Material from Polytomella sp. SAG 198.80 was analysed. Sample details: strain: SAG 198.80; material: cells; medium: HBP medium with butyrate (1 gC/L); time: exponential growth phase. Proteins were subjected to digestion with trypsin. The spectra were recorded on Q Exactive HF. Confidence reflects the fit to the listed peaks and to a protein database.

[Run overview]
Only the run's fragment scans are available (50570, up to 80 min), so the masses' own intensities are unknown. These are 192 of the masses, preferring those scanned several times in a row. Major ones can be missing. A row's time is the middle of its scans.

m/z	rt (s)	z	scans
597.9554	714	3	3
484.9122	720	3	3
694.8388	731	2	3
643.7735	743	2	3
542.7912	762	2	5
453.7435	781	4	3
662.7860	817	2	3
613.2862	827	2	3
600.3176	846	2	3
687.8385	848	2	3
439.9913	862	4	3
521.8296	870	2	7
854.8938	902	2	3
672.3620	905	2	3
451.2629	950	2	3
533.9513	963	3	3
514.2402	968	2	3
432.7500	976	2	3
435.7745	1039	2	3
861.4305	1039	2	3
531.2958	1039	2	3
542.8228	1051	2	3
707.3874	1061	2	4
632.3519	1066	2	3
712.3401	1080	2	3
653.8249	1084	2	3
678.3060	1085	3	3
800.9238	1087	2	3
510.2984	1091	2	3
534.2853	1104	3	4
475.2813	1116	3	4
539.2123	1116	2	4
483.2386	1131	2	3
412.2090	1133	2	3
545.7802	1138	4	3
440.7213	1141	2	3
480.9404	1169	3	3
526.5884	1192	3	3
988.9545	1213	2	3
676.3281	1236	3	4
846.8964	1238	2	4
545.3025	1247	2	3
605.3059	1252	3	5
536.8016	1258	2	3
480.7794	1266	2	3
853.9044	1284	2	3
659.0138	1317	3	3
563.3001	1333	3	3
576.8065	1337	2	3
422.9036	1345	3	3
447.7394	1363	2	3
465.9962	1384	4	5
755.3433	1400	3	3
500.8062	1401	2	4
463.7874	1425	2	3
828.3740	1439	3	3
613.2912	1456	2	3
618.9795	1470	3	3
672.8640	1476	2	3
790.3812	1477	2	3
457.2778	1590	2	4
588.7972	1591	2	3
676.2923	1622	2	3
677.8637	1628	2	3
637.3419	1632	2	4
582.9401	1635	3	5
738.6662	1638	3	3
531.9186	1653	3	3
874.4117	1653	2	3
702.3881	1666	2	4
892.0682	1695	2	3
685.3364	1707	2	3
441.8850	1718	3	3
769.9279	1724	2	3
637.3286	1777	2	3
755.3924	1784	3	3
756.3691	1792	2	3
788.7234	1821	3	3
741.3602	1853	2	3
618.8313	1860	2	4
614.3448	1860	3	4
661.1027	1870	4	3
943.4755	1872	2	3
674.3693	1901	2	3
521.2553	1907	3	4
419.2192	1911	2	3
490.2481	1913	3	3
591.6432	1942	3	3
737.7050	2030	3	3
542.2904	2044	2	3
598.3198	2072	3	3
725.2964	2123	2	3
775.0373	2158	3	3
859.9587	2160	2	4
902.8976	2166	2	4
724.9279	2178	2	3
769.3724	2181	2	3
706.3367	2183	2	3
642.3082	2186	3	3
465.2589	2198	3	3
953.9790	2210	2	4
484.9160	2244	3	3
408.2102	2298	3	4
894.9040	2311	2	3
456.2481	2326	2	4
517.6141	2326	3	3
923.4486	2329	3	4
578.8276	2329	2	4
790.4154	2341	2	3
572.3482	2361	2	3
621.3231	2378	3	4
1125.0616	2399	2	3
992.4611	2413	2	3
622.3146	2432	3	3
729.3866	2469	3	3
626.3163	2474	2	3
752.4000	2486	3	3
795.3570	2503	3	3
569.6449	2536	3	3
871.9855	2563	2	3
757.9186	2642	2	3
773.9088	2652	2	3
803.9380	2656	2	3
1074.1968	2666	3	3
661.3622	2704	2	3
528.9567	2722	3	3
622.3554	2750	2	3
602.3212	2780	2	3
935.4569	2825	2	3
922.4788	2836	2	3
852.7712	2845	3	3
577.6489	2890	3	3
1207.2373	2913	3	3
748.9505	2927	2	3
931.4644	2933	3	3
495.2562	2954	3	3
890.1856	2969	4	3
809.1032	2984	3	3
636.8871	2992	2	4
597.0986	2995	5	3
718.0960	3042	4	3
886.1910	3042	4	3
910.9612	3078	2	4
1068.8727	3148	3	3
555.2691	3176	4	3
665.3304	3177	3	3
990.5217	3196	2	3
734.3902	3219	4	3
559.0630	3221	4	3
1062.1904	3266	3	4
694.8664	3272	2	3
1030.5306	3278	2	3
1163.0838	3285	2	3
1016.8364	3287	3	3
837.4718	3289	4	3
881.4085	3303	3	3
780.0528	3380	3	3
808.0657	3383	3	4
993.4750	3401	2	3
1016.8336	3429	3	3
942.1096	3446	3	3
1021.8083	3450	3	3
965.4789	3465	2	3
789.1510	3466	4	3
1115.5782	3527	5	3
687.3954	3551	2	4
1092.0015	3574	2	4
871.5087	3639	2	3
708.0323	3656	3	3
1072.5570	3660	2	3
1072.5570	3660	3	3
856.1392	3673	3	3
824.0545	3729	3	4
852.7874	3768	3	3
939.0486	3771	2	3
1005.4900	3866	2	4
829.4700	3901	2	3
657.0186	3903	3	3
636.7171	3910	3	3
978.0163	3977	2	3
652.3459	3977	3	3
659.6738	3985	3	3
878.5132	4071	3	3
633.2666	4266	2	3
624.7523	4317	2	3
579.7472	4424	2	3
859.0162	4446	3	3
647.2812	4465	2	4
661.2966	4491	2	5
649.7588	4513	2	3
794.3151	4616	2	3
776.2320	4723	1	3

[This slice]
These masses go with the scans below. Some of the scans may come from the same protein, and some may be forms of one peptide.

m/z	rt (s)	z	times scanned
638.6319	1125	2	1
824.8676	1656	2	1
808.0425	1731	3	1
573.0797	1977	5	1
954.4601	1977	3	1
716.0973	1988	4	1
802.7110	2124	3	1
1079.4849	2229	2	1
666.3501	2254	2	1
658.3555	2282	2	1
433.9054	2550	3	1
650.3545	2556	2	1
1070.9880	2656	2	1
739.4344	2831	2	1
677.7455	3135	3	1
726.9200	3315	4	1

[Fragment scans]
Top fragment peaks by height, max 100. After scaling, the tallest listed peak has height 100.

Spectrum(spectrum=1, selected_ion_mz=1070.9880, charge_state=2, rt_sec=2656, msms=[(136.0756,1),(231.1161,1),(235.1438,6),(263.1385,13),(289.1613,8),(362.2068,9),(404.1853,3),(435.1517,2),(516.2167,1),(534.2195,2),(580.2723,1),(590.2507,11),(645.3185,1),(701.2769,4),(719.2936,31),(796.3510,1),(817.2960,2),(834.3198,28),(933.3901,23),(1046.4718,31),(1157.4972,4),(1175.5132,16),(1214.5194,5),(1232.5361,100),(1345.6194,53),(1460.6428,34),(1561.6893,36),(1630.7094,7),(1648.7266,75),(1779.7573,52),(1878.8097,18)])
Peak identities: 289.1613 = y2 +NR, 404.1853 = y3 +D, 590.2507 = y5 +GE, 719.2936 = y6 +E, 834.3198 = y7 +D, 933.3901 = y8 +V, 1046.4718 = y9 +L, 1175.5132 = y10 +E, 1232.5361 = y11 +G, 1345.6194 = y12 +L, 1460.6428 = y13 +D, 1561.6893 = y14 +T, 1648.7266 = y15 +S, 1779.7573 = y16 +M, 263.1385 = b2 +YV, 362.2068 = b3 +V, 580.2723 = b5 +MS, 796.3510 = b7 +TD, 701.2769 = y6-H2O, 817.2960 = y7-NH3, 1157.4972 = y10-H2O, 1214.5194 = y11-H2O, 1630.7094 = y15-H2O, 235.1438 = a2, 231.1161 = internal-VM, 435.1517 = internal-MSTD, 136.0756 = Y immonium
Assignment: YVVMSTDLGELVDEGEDNR
Confidence: 99%
Alternatives: none close
From: UspA domain-containing protein (PPAR00522_LOCUS14004, A0A7S0VC41, Polytomella parva)

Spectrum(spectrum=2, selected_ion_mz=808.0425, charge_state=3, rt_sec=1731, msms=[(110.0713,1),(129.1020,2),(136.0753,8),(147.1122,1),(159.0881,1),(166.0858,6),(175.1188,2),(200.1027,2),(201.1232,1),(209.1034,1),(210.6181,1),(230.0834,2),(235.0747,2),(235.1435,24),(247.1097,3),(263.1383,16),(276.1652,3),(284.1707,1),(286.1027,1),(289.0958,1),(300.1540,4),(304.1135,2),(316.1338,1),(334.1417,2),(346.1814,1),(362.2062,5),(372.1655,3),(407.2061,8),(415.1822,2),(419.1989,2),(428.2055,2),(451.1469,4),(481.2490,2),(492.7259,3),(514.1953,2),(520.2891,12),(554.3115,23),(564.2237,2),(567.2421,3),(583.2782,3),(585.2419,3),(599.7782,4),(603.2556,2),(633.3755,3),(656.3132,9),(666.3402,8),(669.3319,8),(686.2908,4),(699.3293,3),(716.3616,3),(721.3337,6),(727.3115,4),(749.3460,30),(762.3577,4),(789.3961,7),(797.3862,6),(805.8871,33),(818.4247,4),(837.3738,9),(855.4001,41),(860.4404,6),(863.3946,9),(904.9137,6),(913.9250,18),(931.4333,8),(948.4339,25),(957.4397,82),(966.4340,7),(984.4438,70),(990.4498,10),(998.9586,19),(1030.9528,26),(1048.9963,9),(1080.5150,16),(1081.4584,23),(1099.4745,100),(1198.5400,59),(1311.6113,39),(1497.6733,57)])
Peak identities: 147.1122 = y1 +K, 284.1707 = y2 +H, 554.3115 = y4 +NR, 669.3319 = y5 +D, 855.4001 = y7 +GE, 428.2055 = y7 2+, 984.4438 = y8 +E, 492.7259 = y8 2+, 1099.4745 = y9 +D, 1198.5400 = y10 +V, 599.7782 = y10 2+, 1311.6113 = y11 +L, 656.3132 = y11 2+, 1497.6733 = y13 +GE, 749.3460 = y13 2+, 805.8871 = y14 2+ +L, 863.3946 = y15 2+ +D, 913.9250 = y16 2+ +T, 957.4397 = y17 2+ +S, 1030.9528 = y18 2+ +M[+15.9949], 263.1383 = b2 +YV, 362.2062 = b3 +V, 129.1020 = y1-H2O, 419.1989 = y7-H2O 2+, 966.4340 = y8-H2O, 1081.4584 = y9-H2O, 904.9137 = y16-H2O 2+, 948.4339 = y17-H2O 2+, 998.9586 = y18-CH4SO 2+, 235.1435 = a2, 235.0747 = internal-M[+15.9949]S, 247.1097 = internal-VM[+15.9949], 286.1027 = internal-STD-H2O, 300.1540 = internal-LGE, 304.1135 = internal-STD, 334.1417 = internal-VM[+15.9949]S, 415.1822 = internal-DLGE, 451.1469 = internal-M[+15.9949]STD, 110.0713 = H immonium, 136.0753 = Y immonium
Assignment: YVVM[+15.9949]STDLGELVDEGEDNRHK
Confidence: 99%
Alternatives: none close
From: UspA domain-containing protein (PPAR00522_LOCUS14004, A0A7S0VC41, Polytomella parva)

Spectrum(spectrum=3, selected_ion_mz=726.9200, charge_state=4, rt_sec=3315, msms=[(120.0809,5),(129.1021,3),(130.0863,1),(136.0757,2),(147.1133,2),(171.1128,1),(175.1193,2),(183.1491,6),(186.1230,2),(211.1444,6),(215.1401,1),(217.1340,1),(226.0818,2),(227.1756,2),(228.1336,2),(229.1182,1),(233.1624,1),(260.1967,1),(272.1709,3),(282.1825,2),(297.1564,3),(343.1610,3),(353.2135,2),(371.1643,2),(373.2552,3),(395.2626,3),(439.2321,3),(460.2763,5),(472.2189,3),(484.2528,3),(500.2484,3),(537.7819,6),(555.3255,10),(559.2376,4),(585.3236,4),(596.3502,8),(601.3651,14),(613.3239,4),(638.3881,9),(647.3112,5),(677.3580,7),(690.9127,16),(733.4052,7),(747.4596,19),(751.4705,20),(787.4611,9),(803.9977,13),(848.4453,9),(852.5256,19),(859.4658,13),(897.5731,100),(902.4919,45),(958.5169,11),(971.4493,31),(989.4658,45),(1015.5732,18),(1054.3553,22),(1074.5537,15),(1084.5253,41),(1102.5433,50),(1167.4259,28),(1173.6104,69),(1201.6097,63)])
Peak identities: 147.1133 = y1 +K, 260.1967 = y2 +I, 460.2763 = y4 +EA, 897.5731 = y8, 690.9127 = y13 2+, 747.4596 = y14 2+ +L, 803.9977 = y15 2+ +L, 852.5256 = y16 2+ +P, 343.1610 = b3 +ENV, 989.4658 = b8, 1102.5433 = b9 +L, 1201.6097 = b10 +V, 129.1021 = y1-H2O, 130.0863 = y1-NH3, 226.0818 = b2-H2O, 472.2189 = b4-H2O, 971.4493 = b8-H2O, 1074.5537 = a9, 183.1491 = internal-PL-CO, 211.1444 = internal-PL, 227.1756 = internal-LL, 228.1336 = internal-NI, 229.1182 = internal-VE, 371.1643 = internal-AANN, 395.2626 = internal-PLLA, 439.2321 = internal-NNIP, 500.2484 = internal-VERD, 638.3881 = internal-PVKIEA, 120.0809 = F immonium
Assignment: ENVFVERDLVPLLAANNIPVKIEAIK
Confidence: 90%
Alternatives: none close
From: UspA domain-containing protein (PPAR00522_LOCUS14004, A0A7S0VC41, Polytomella parva)

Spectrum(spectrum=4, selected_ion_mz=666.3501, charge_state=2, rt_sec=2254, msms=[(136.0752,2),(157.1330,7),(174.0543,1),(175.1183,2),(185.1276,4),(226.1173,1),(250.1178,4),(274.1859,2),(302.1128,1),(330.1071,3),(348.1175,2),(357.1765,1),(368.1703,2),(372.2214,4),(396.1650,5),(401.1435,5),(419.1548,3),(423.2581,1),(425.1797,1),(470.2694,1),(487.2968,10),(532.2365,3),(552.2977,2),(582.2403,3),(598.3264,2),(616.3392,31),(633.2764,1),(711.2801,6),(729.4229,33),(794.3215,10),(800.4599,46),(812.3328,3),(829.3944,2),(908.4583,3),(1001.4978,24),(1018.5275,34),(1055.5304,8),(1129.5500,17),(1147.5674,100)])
Peak identities: 175.1183 = y1 +R, 274.1859 = y2 +V, 487.2968 = y4 +NV, 616.3392 = y5 +E, 729.4229 = y6 +I, 800.4599 = y7 +A, 1018.5275 = y8 +W[+31.9898], 1147.5674 = y9 +E, 185.1276 = b2 +AI, 532.2365 = b4 +EW[+31.9898], 470.2694 = y4-NH3, 598.3264 = y5-H2O, 1001.4978 = y8-NH3, 1129.5500 = y9-H2O, 157.1330 = a2, 330.1071 = internal-EW[+31.9898]-H2O, 348.1175 = internal-EW[+31.9898], 357.1765 = internal-IEN, 401.1435 = internal-EW[+31.9898]A-H2O, 419.1548 = internal-EW[+31.9898]A
Assignment: AIEW[+31.9898]AIENVVR
Confidence: 90%
Alternatives: none close
From: UspA domain-containing protein (PPAR00522_LOCUS14004, A0A7S0VC41, Polytomella parva)

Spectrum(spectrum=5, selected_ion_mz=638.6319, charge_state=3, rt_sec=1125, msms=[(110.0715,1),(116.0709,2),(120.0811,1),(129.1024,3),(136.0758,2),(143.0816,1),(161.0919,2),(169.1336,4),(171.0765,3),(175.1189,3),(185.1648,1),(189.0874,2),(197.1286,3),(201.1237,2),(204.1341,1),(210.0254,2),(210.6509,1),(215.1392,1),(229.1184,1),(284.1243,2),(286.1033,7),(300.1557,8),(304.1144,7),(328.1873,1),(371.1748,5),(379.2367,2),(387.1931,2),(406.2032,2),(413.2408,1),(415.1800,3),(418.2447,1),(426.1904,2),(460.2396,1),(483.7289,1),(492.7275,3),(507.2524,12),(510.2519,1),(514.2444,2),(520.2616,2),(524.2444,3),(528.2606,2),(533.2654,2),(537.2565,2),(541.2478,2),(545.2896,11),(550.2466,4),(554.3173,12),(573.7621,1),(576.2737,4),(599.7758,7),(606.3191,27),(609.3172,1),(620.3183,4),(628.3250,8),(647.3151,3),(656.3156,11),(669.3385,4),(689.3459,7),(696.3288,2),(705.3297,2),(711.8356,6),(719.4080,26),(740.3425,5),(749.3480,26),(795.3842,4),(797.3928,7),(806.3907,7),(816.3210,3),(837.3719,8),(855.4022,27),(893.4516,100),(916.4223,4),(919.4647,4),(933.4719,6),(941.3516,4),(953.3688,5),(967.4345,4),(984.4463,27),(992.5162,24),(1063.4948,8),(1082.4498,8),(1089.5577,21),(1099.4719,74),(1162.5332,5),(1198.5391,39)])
Relative to scan 2, the neutral mass is about 508.23 Da lighter. Shared peaks include that scan's y7, y8, y8 2+, y9, y10, y10 2+, y11 2+ and y13 2+.
Peak identities: 554.3173 = y4, 669.3385 = y5 +D, 855.4022 = y7 +GE, 984.4463 = y8 +E, 492.7275 = y8 2+, 1099.4719 = y9 +D, 550.2466 = y9 2+, 1198.5391 = y10 +V, 599.7758 = y10 2+, 656.3156 = y11 2+ +L, 749.3480 = y13 2+ +GE, 189.0874 = b2 +ST, 304.1144 = b3 +D, 129.1024 = y1-H2O, 967.4345 = y8-NH3, 483.7289 = y8-H2O 2+, 1082.4498 = y9-NH3, 647.3151 = y11-H2O 2+, 711.8356 = y12-H2O 2+, 740.3425 = y13-H2O 2+, 171.0765 = b2-H2O, 286.1033 = b3-H2O, 797.3928 = b8-H2O, 161.0919 = a2, 201.1237 = internal-DL-CO, 229.1184 = internal-DL, 300.1557 = internal-LGE, 328.1873 = internal-LVD, 413.2408 = internal-LGEL, 415.1800 = internal-DLGE, 110.0715 = H immonium
Assignment: STDLGELVDEGEDNRHK
Confidence: 99%
Alternatives: none close
From: UspA domain-containing protein (PPAR00522_LOCUS14004, A0A7S0VC41, Polytomella parva)

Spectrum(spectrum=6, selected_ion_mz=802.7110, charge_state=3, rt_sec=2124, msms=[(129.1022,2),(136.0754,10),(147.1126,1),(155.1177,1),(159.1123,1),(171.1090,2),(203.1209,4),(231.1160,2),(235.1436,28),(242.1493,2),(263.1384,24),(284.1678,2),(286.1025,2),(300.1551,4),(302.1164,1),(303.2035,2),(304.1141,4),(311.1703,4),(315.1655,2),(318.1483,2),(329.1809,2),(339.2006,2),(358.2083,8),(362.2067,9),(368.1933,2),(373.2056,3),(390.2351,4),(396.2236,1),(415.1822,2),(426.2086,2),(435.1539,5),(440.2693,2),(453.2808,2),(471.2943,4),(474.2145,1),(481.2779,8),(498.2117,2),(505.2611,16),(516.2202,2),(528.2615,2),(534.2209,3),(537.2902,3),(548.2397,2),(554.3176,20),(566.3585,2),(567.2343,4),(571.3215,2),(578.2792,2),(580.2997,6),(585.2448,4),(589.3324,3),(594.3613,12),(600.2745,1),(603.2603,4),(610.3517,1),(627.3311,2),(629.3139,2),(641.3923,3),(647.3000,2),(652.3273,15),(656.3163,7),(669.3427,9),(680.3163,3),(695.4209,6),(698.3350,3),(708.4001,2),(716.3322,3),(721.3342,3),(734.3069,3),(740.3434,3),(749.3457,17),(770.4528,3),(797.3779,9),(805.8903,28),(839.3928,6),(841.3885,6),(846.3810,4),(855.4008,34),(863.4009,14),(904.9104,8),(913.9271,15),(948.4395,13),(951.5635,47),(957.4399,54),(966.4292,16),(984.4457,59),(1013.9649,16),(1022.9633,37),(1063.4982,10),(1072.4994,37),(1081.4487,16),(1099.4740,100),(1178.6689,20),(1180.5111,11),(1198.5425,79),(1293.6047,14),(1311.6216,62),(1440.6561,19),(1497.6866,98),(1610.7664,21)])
Compared with scan 2, this peptide measures about 15.99 Da lighter. Shared peaks include scan 2's y11, y11 2+, y13, y13 2+, y14 2+, y15 2+, y16 2+ and y17 2+. Moved by the same mass, divided by the ion's charge: that scan's y18 2+ to 1022.9633.
Peak identities: 147.1126 = y1 +K, 284.1678 = y2 +H, 440.2693 = y3 +R, 554.3176 = y4 +N, 669.3427 = y5 +D, 855.4008 = y7 +GE, 984.4457 = y8 +E, 1099.4740 = y9 +D, 1198.5425 = y10 +V, 1311.6216 = y11 +L, 656.3163 = y11 2+, 1440.6561 = y12 +E, 1497.6866 = y13 +G, 749.3457 = y13 2+, 1610.7664 = y14 +L, 805.8903 = y14 2+, 863.4009 = y15 2+ +D, 913.9271 = y16 2+ +T, 957.4399 = y17 2+ +S, 1022.9633 = y18 2+ +M, 1072.4994 = y19 2+ +V, 263.1384 = b2 +YV, 362.2067 = b3 +V, 129.1022 = y1-H2O, 537.2902 = y4-NH3, 966.4292 = y8-H2O, 1081.4487 = y9-H2O, 1293.6047 = y11-H2O, 740.3434 = y13-H2O 2+, 797.3779 = y14-NH3 2+, 904.9104 = y16-H2O 2+, 1013.9649 = y18-H2O 2+, 1063.4982 = y19-H2O 2+, 948.4395 = b9-H2O, 235.1436 = a2, 203.1209 = internal-VM-CO, 231.1160 = internal-VM, 286.1025 = internal-STD-H2O, 300.1551 = internal-LGE, 304.1141 = internal-STD, 318.1483 = internal-VMS, 415.1822 = internal-DLGE, 435.1539 = internal-MSTD, 136.0754 = Y immonium
Assignment: YVVMSTDLGELVDEGEDNRHK
Confidence: 99%
Alternatives: none close
From: UspA domain-containing protein (PPAR00522_LOCUS14004, A0A7S0VC41, Polytomella parva)

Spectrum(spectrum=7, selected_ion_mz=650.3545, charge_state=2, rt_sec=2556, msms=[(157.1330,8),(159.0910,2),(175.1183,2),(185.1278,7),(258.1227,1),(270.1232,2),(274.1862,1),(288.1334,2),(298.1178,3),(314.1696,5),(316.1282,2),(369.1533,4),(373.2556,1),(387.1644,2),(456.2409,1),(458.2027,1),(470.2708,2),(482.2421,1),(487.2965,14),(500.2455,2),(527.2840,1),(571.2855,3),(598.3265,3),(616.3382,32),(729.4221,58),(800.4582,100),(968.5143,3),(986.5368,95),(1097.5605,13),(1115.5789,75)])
Relative to scan 4, the neutral mass is about 31.99 Da lighter. Recurring here: that scan's b2, y1, y2, y4, y5, y6 and y7. Moved by the same mass: scan 4's b4 to 500.2455, y8 to 986.5368, y9 to 1115.5789.
Peak identities: 175.1183 = y1 +R, 274.1862 = y2 +V, 373.2556 = y3 +V, 487.2965 = y4 +N, 616.3382 = y5 +E, 729.4221 = y6 +I, 800.4582 = y7 +A, 986.5368 = y8 +W, 1115.5789 = y9 +E, 185.1278 = b2 +AI, 314.1696 = b3 +E, 500.2455 = b4 +W, 571.2855 = b5 +A, 470.2708 = y4-NH3, 598.3265 = y5-H2O, 1097.5605 = y9-H2O, 482.2421 = b4-H2O, 157.1330 = a2, 258.1227 = internal-WA, 288.1334 = internal-EW-CO, 298.1178 = internal-EW-H2O, 316.1282 = internal-EW, 369.1533 = internal-EWA-H2O, 387.1644 = internal-EWA, 456.2409 = internal-IENV, 159.0910 = W immonium
Assignment: AIEWAIENVVR
Confidence: 99%
Alternatives: none close
From: UspA domain-containing protein (PPAR00522_LOCUS14004, A0A7S0VC41, Polytomella parva)

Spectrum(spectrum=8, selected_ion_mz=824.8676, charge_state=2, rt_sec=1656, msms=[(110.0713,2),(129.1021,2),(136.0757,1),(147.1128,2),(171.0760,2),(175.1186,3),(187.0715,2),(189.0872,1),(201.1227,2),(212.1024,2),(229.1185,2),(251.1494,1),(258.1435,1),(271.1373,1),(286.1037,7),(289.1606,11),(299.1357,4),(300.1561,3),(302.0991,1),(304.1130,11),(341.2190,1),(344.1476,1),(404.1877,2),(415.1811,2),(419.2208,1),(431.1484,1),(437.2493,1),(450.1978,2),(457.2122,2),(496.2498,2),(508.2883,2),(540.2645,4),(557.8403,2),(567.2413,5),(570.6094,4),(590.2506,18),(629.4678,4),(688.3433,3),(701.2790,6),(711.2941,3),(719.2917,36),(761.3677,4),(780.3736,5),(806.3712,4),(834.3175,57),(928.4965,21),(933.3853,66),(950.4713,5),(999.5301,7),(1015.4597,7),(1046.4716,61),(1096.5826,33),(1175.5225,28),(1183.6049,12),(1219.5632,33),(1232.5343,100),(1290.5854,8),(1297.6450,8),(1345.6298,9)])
Against scan 5, the neutral mass is about 265.15 Da lighter. Recurring here: that scan's b2 and b3. Moved by the same mass: scan 5's y4 to 289.1606 (y2 here), y5 to 404.1877 (y3 here), y7 to 590.2506 (y5 here), y8 to 719.2917 (y6 here), y9 to 834.3175 (y7 here).
Peak identities: 175.1186 = y1 +R, 289.1606 = y2 +N, 404.1877 = y3 +D, 590.2506 = y5 +GE, 719.2917 = y6 +E, 834.3175 = y7 +D, 933.3853 = y8 +V, 1046.4716 = y9 +L, 1175.5225 = y10 +E, 1232.5343 = y11 +G, 1345.6298 = y12 +L, 189.0872 = b2 +ST, 304.1130 = b3 +D, 701.2790 = y6-H2O, 171.0760 = b2-H2O, 286.1037 = b3-H2O, 187.0715 = internal-GE, 201.1227 = internal-DL-CO, 229.1185 = internal-DL, 300.1561 = internal-LGE, 302.0991 = internal-DEG, 415.1811 = internal-DLGE
Assignment: STDLGELVDEGEDNR
Confidence: 99%
Alternatives: none close
From: UspA domain-containing protein (PPAR00522_LOCUS14004, A0A7S0VC41, Polytomella parva)

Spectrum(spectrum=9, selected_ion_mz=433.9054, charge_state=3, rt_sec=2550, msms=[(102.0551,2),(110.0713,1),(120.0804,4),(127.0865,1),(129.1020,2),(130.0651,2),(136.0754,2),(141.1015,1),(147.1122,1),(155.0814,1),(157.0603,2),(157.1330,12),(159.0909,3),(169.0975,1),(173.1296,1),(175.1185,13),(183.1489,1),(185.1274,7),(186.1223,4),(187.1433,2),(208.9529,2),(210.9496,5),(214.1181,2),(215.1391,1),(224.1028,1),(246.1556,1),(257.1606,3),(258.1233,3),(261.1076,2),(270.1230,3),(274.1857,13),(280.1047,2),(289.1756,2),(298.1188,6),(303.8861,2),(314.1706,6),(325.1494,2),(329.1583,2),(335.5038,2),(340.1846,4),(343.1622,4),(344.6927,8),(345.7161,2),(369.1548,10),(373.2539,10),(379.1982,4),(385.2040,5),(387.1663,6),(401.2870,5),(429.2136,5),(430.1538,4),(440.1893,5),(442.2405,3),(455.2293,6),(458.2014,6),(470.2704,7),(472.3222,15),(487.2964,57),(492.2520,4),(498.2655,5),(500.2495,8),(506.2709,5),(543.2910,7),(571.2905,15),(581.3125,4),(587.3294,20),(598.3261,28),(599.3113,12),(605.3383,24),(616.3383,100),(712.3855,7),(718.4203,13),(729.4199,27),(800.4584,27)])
Same neutral mass as scan 7, at another charge and at about the same time. Recurring here: that scan's b5, y1, y2, y3, y4, y5, y6 and y7.
Peak identities: 175.1185 = y1 +R, 274.1857 = y2 +V, 373.2539 = y3 +V, 487.2964 = y4 +N, 616.3383 = y5 +E, 729.4199 = y6 +I, 800.4584 = y7 +A, 185.1274 = b2 +AI, 314.1706 = b3 +E, 500.2495 = b4 +W, 571.2905 = b5 +A, 257.1606 = y2-NH3, 470.2704 = y4-NH3, 598.3261 = y5-H2O, 599.3113 = y5-NH3, 157.1330 = a2, 543.2910 = a5, 186.1223 = internal-NV-CO, 214.1181 = internal-NV, 258.1233 = internal-WA, 325.1494 = internal-ENV-H2O, 343.1622 = internal-ENV, 369.1548 = internal-EWA-H2O, 387.1663 = internal-EWA, 429.2136 = internal-IEW, 102.0551 = E immonium, 159.0909 = W immonium
Assignment: AIEWAIENVVR
Confidence: 99%
Alternatives: none close
From: UspA domain-containing protein (PPAR00522_LOCUS14004, A0A7S0VC41, Polytomella parva)

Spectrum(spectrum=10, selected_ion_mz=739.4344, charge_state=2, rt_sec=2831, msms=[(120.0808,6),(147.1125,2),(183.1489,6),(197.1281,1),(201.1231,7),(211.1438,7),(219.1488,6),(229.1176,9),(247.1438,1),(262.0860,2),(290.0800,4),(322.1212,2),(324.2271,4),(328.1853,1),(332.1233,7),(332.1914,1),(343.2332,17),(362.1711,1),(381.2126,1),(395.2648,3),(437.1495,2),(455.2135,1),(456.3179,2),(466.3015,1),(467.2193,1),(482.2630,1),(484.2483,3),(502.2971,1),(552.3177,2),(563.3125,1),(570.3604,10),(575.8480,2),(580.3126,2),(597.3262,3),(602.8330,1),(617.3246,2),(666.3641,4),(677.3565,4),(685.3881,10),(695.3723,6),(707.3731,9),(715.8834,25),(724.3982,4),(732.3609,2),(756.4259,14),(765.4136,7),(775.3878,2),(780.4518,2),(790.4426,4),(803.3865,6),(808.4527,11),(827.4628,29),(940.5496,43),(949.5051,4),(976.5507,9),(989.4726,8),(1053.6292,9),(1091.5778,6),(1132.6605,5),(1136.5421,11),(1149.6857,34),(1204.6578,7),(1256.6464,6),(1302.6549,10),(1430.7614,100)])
Peak identities: 147.1125 = y1 +K, 343.2332 = y3 +PV, 456.3179 = y4 +I, 570.3604 = y5 +N, 685.3881 = y6 +N[+0.9840], 756.4259 = y7 +A, 827.4628 = y8 +A, 940.5496 = y9 +L, 1053.6292 = y10 +L, 575.8480 = y11 2+ +P, 229.1176 = b2 +DL, 328.1853 = b3 +V, 201.1231 = a2, 324.2271 = internal-PLL, 395.2648 = internal-PLLA, 466.3015 = internal-PLLAA
Assignment: DLVPLLAAN[+0.9840]NIPVK
Confidence: 95%
Alternatives: none close
From: UspA domain-containing protein (PPAR00522_LOCUS14004, A0A7S0VC41, Polytomella parva)

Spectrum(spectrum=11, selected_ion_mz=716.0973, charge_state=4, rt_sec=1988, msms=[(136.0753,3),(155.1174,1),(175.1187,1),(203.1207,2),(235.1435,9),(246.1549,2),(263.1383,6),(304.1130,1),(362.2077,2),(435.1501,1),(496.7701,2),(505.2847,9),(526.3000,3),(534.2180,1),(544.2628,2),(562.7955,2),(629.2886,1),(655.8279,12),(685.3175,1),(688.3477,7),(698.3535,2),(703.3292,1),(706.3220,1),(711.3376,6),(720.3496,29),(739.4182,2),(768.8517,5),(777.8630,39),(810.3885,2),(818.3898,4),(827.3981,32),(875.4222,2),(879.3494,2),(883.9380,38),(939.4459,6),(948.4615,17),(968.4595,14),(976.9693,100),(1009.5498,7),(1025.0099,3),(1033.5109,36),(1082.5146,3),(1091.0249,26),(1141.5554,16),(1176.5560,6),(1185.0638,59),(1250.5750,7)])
Compared with scan 6, this peptide measures about 455.25 Da heavier. The peaks in common include scan 6's b2 and b3. Shifted by that mass, divided by the ion's charge: scan 6's y2 to 739.4182 (y6 here), y11 2+ to 883.9380 (y15 2+ here), y13 2+ to 976.9693 (y17 2+ here), y14 2+ to 1033.5109 (y18 2+ here), y15 2+ to 1091.0249 (y19 2+ here).
Peak identities: 175.1187 = y1 +R, 246.1549 = y2 +A, 739.4182 = y6, 505.2847 = y8 2+ +NR, 562.7955 = y9 2+ +D, 655.8279 = y11 2+ +GE, 720.3496 = y12 2+ +E, 777.8630 = y13 2+ +D, 827.3981 = y14 2+ +V, 883.9380 = y15 2+ +L, 948.4615 = y16 2+ +E, 976.9693 = y17 2+ +G, 1033.5109 = y18 2+ +L, 1091.0249 = y19 2+ +D, 1141.5554 = y20 2+ +T, 1185.0638 = y21 2+ +S, 1250.5750 = y22 2+ +M, 263.1383 = b2 +YV, 362.2077 = b3 +V, 496.7701 = y8-NH3 2+, 711.3376 = y12-H2O 2+, 768.8517 = y13-H2O 2+, 818.3898 = y14-H2O 2+, 875.4222 = y15-NH3 2+, 939.4459 = y16-H2O 2+, 968.4595 = y17-NH3 2+, 1082.5146 = y19-NH3 2+, 1176.5560 = y21-NH3 2+, 235.1435 = a2, 304.1130 = internal-STD, 435.1501 = internal-MSTD, 136.0753 = Y immonium
Assignment: YVVMSTDLGELVDEGEDNRHKVEAR
Confidence: 99%
Alternatives: none close
From: UspA domain-containing protein (PPAR00522_LOCUS14004, A0A7S0VC41, Polytomella parva)

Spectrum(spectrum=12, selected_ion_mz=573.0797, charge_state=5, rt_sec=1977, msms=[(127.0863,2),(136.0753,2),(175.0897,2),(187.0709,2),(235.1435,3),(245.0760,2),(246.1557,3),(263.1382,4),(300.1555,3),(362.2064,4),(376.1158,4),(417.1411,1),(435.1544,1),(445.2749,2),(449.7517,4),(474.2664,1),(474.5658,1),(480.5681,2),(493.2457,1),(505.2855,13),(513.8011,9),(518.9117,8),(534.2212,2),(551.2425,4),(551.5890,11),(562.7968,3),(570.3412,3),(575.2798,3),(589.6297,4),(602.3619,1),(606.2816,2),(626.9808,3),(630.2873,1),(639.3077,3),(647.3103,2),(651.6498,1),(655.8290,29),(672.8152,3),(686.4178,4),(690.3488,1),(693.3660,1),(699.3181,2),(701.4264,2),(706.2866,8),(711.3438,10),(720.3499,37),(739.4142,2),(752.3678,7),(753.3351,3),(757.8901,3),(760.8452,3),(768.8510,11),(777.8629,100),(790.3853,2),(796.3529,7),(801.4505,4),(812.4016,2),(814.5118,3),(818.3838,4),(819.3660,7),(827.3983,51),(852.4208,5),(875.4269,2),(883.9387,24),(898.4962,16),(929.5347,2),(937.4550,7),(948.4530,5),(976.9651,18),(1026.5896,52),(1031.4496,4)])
Same neutral mass as scan 11, at another charge and at about the same time. Recurring here: scan 11's y9 2+, y11 2+, y12 2+, y13 2+, y14 2+, y15 2+, y16 2+ and y17 2+.
Peak identities: 246.1557 = y2 +AR, 474.2664 = y4 +VE, 602.3619 = y5 +K, 739.4142 = y6 +H, 505.2855 = y8 2+ +NR, 562.7968 = y9 2+ +D, 655.8290 = y11 2+ +GE, 720.3499 = y12 2+ +E, 480.5681 = y12 3+, 777.8629 = y13 2+ +D, 518.9117 = y13 3+, 827.3983 = y14 2+ +V, 883.9387 = y15 2+ +L, 589.6297 = y15 3+, 948.4530 = y16 2+ +E, 976.9651 = y17 2+ +G, 651.6498 = y17 3+, 790.3853 = y21 3+, 263.1382 = b2 +YV, 362.2064 = b3 +V, 493.2457 = b4 +M, 796.3529 = b7 +STD, 647.3103 = y11-NH3 2+, 711.3438 = y12-H2O 2+, 768.8510 = y13-H2O 2+, 875.4269 = y15-NH3 2+, 235.1435 = a2, 187.0709 = internal-GE, 245.0760 = internal-DE, 300.1555 = internal-LGE, 435.1544 = internal-MSTD, 136.0753 = Y immonium
Assignment: YVVMSTDLGELVDEGEDNRHKVEAR
Confidence: 99%
Alternatives: none close
From: UspA domain-containing protein (PPAR00522_LOCUS14004, A0A7S0VC41, Polytomella parva)

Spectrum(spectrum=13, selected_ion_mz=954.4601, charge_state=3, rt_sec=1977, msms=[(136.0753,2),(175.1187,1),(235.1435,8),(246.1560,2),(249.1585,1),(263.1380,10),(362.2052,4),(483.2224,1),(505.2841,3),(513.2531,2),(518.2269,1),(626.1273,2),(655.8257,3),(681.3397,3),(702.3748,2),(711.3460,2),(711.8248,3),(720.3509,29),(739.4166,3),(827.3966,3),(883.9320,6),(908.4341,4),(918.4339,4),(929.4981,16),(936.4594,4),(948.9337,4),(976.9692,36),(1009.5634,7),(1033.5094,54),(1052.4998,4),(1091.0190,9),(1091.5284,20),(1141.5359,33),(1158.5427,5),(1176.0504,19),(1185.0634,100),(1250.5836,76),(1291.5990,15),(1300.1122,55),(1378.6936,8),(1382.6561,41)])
Same neutral mass as scan 11, at another charge and at about the same time. Recurring here: scan 11's y14 2+, y15 2+, y17 2+, y18 2+, y19 2+, y20 2+, y21 2+ and y22 2+.
Peak identities: 175.1187 = y1 +R, 246.1560 = y2 +A, 739.4166 = y6, 1009.5634 = y8 +NR, 505.2841 = y8 2+, 655.8257 = y11 2+ +GED, 720.3509 = y12 2+ +E, 827.3966 = y14 2+ +VD, 883.9320 = y15 2+ +L, 976.9692 = y17 2+ +GE, 1033.5094 = y18 2+ +L, 1091.0190 = y19 2+ +D, 1141.5359 = y20 2+ +T, 1185.0634 = y21 2+ +S, 1250.5836 = y22 2+ +M, 1300.1122 = y23 2+ +V, 263.1380 = b2 +YV, 362.2052 = b3 +V, 711.3460 = y12-H2O 2+, 711.8248 = y12-NH3 2+, 1176.0504 = y21-H2O 2+, 1291.5990 = y23-NH3 2+, 235.1435 = a2, 136.0753 = Y immonium, 1091.5284 = y19 2+ isotope
Assignment: YVVMSTDLGELVDEGEDNRHKVEAR
Confidence: 99%
Alternatives: none close
From: UspA domain-containing protein (PPAR00522_LOCUS14004, A0A7S0VC41, Polytomella parva)

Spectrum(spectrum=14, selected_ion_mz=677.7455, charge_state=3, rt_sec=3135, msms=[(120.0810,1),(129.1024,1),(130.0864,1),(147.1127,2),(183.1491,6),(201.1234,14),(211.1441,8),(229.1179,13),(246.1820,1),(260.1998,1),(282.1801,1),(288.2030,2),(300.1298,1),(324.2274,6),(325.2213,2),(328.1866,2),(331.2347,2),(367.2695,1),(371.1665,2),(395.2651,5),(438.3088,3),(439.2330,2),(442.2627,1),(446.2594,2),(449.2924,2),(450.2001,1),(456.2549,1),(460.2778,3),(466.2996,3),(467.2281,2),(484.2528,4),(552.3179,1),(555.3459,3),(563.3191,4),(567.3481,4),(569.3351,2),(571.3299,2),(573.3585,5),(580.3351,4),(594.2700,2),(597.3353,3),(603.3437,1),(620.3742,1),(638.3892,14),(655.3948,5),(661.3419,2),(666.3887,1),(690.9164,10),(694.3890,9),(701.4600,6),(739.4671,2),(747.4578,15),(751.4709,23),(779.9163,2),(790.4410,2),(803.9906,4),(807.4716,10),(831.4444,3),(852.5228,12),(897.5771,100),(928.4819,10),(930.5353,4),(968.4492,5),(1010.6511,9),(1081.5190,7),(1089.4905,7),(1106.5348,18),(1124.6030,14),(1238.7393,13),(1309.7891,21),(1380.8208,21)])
Compared with scan 3, this peptide measures about 873.44 Da lighter. Shared peaks include scan 3's y1, y2, y4, y8, y13 2+, y14 2+, y15 2+ and y16 2+.
Peak identities: 147.1127 = y1 +K, 260.1998 = y2 +I, 331.2347 = y3 +A, 460.2778 = y4 +E, 573.3585 = y5 +I, 701.4600 = y6 +K, 897.5771 = y8 +PV, 449.2924 = y8 2+, 1010.6511 = y9 +I, 1238.7393 = y11 +NN, 1309.7891 = y12 +A, 655.3948 = y12 2+, 1380.8208 = y13 +A, 690.9164 = y13 2+, 747.4578 = y14 2+ +L, 803.9906 = y15 2+ +L, 852.5228 = y16 2+ +P, 229.1179 = b2 +DL, 328.1866 = b3 +V, 129.1024 = y1-H2O, 130.0864 = y1-NH3, 442.2627 = y4-H2O, 555.3459 = y5-H2O, 201.1234 = a2, 183.1491 = internal-PL-CO, 211.1441 = internal-PL, 300.1298 = internal-ANN, 324.2274 = internal-PLL, 325.2213 = internal-PVK, 371.1665 = internal-AANN, 395.2651 = internal-PLLA, 438.3088 = internal-IPVK, 439.2330 = internal-NNIP, 466.2996 = internal-PLLAA, 567.3481 = internal-PVKIE, 638.3892 = internal-PVKIEA
Assignment: DLVPLLAANNIPVKIEAIK
Confidence: 99%
Alternatives: none close
From: UspA domain-containing protein (PPAR00522_LOCUS14004, A0A7S0VC41, Polytomella parva)

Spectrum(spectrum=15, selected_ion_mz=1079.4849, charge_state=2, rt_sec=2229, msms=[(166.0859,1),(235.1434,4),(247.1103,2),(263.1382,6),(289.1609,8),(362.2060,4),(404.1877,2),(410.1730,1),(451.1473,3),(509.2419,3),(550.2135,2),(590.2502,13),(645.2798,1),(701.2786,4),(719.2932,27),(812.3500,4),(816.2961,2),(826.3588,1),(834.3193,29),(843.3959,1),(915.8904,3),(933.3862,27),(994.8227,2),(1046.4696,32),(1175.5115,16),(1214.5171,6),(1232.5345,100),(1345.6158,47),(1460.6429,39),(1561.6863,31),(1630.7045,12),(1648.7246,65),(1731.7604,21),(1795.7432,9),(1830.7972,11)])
Peak identities: 289.1609 = y2 +NR, 404.1877 = y3 +D, 590.2502 = y5 +GE, 719.2932 = y6 +E, 834.3193 = y7 +D, 933.3862 = y8 +V, 1046.4696 = y9 +L, 1175.5115 = y10 +E, 1232.5345 = y11 +G, 1345.6158 = y12 +L, 1460.6429 = y13 +D, 1561.6863 = y14 +T, 1648.7246 = y15 +S, 1795.7432 = y16 +M[+15.9949], 263.1382 = b2 +YV, 362.2060 = b3 +V, 509.2419 = b4 +M[+15.9949], 812.3500 = b7 +STD, 701.2786 = y6-H2O, 1214.5171 = y11-H2O, 1630.7045 = y15-H2O, 1731.7604 = y16-CH4SO, 235.1434 = a2, 247.1103 = internal-VM[+15.9949], 451.1473 = internal-M[+15.9949]STD
Assignment: YVVM[+15.9949]STDLGELVDEGEDNR via the M+1 peak
Confidence: 99%
Alternatives: none close
From: UspA domain-containing protein (PPAR00522_LOCUS14004, A0A7S0VC41, Polytomella parva)

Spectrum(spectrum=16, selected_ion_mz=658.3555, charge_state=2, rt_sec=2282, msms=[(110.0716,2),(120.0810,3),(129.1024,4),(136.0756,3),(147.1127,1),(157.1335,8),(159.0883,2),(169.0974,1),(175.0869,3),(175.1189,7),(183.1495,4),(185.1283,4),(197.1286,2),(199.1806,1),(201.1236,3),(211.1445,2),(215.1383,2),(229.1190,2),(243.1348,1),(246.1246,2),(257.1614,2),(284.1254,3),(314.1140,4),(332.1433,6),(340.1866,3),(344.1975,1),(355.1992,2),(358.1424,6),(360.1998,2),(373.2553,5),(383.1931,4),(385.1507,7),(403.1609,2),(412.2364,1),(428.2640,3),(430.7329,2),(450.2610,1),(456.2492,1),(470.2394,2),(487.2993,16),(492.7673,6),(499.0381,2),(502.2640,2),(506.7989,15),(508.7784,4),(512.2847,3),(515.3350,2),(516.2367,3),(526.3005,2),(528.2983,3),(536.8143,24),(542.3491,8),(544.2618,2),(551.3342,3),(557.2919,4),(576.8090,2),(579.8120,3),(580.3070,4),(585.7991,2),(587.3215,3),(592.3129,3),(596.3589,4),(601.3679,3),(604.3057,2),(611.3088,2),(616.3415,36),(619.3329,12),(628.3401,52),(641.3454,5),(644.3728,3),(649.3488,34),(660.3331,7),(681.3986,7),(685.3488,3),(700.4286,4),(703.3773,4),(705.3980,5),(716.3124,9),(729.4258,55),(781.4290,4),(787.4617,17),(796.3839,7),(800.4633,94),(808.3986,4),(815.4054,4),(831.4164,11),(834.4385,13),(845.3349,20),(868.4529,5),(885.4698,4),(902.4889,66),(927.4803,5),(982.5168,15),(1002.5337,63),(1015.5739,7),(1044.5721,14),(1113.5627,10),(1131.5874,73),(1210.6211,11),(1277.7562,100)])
Compared with scan 7, this peptide measures about 16.00 Da heavier. Shared peaks include scan 7's b2, y1, y3, y4, y5, y6 and y7. Moved by the same mass: that scan's y8 to 1002.5337, y9 to 1131.5874.
Peak identities: 175.1189 = y1 +R, 373.2553 = y3 +VV, 487.2993 = y4 +N, 616.3415 = y5 +E, 729.4258 = y6 +I, 800.4633 = y7 +A, 1002.5337 = y8 +W[+15.9949], 1131.5874 = y9 +E, 185.1283 = b2 +AI, 257.1614 = y2-NH3, 492.7673 = y8-H2O 2+, 1113.5627 = y9-H2O, 557.2919 = y9-H2O 2+, 157.1335 = a2, 649.3488 = parent-H2O 2+, 215.1383 = internal-IE-CO, 243.1348 = internal-IE, 385.1507 = internal-EW[+15.9949]A-H2O, 403.1609 = internal-EW[+15.9949]A
Assignment: AIEW[+15.9949]AIENVVR
Confidence: 90%
Alternatives: none close
From: UspA domain-containing protein (PPAR00522_LOCUS14004, A0A7S0VC41, Polytomella parva)

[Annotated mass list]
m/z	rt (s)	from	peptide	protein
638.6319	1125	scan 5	STDLGELVDEGEDNRHK	UspA domain-containing protein (A0A7S0VC41)
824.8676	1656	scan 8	STDLGELVDEGEDNR	UspA domain-containing protein (A0A7S0VC41)
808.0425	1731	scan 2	YVVM[+15.9949]STDLGELVDEGEDNRHK	UspA domain-containing protein (A0A7S0VC41)
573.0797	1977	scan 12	YVVMSTDLGELVDEGEDNRHKVEAR	UspA domain-containing protein (A0A7S0VC41)
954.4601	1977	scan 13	YVVMSTDLGELVDEGEDNRHKVEAR	UspA domain-containing protein (A0A7S0VC41)
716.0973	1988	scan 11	YVVMSTDLGELVDEGEDNRHKVEAR	UspA domain-containing protein (A0A7S0VC41)
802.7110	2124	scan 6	YVVMSTDLGELVDEGEDNRHK	UspA domain-containing protein (A0A7S0VC41)
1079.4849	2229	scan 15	YVVM[+15.9949]STDLGELVDEGEDNR via the M+1 peak	UspA domain-containing protein (A0A7S0VC41)
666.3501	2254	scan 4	AIEW[+31.9898]AIENVVR	UspA domain-containing protein (A0A7S0VC41)
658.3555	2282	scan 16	AIEW[+15.9949]AIENVVR	UspA domain-containing protein (A0A7S0VC41)
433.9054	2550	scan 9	AIEWAIENVVR	UspA domain-containing protein (A0A7S0VC41)
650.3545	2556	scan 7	AIEWAIENVVR	UspA domain-containing protein (A0A7S0VC41)
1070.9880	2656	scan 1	YVVMSTDLGELVDEGEDNR	UspA domain-containing protein (A0A7S0VC41)
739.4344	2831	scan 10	DLVPLLAAN[+0.9840]NIPVK	UspA domain-containing protein (A0A7S0VC41)
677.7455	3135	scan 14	DLVPLLAANNIPVKIEAIK	UspA domain-containing protein (A0A7S0VC41)
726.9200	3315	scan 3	ENVFVERDLVPLLAANNIPVKIEAIK	UspA domain-containing protein (A0A7S0VC41)

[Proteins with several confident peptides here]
- Scans 1, 2, 3, 4, 5, 6, 7, 8, 9, 10, 11, 12, 13, 14, 15 and 16: 9 peptides of UspA domain-containing protein (PPAR00522_LOCUS14004, A0A7S0VC41, Polytomella parva). These scans cover residues 18-28 and 44-94 of its 165 residues.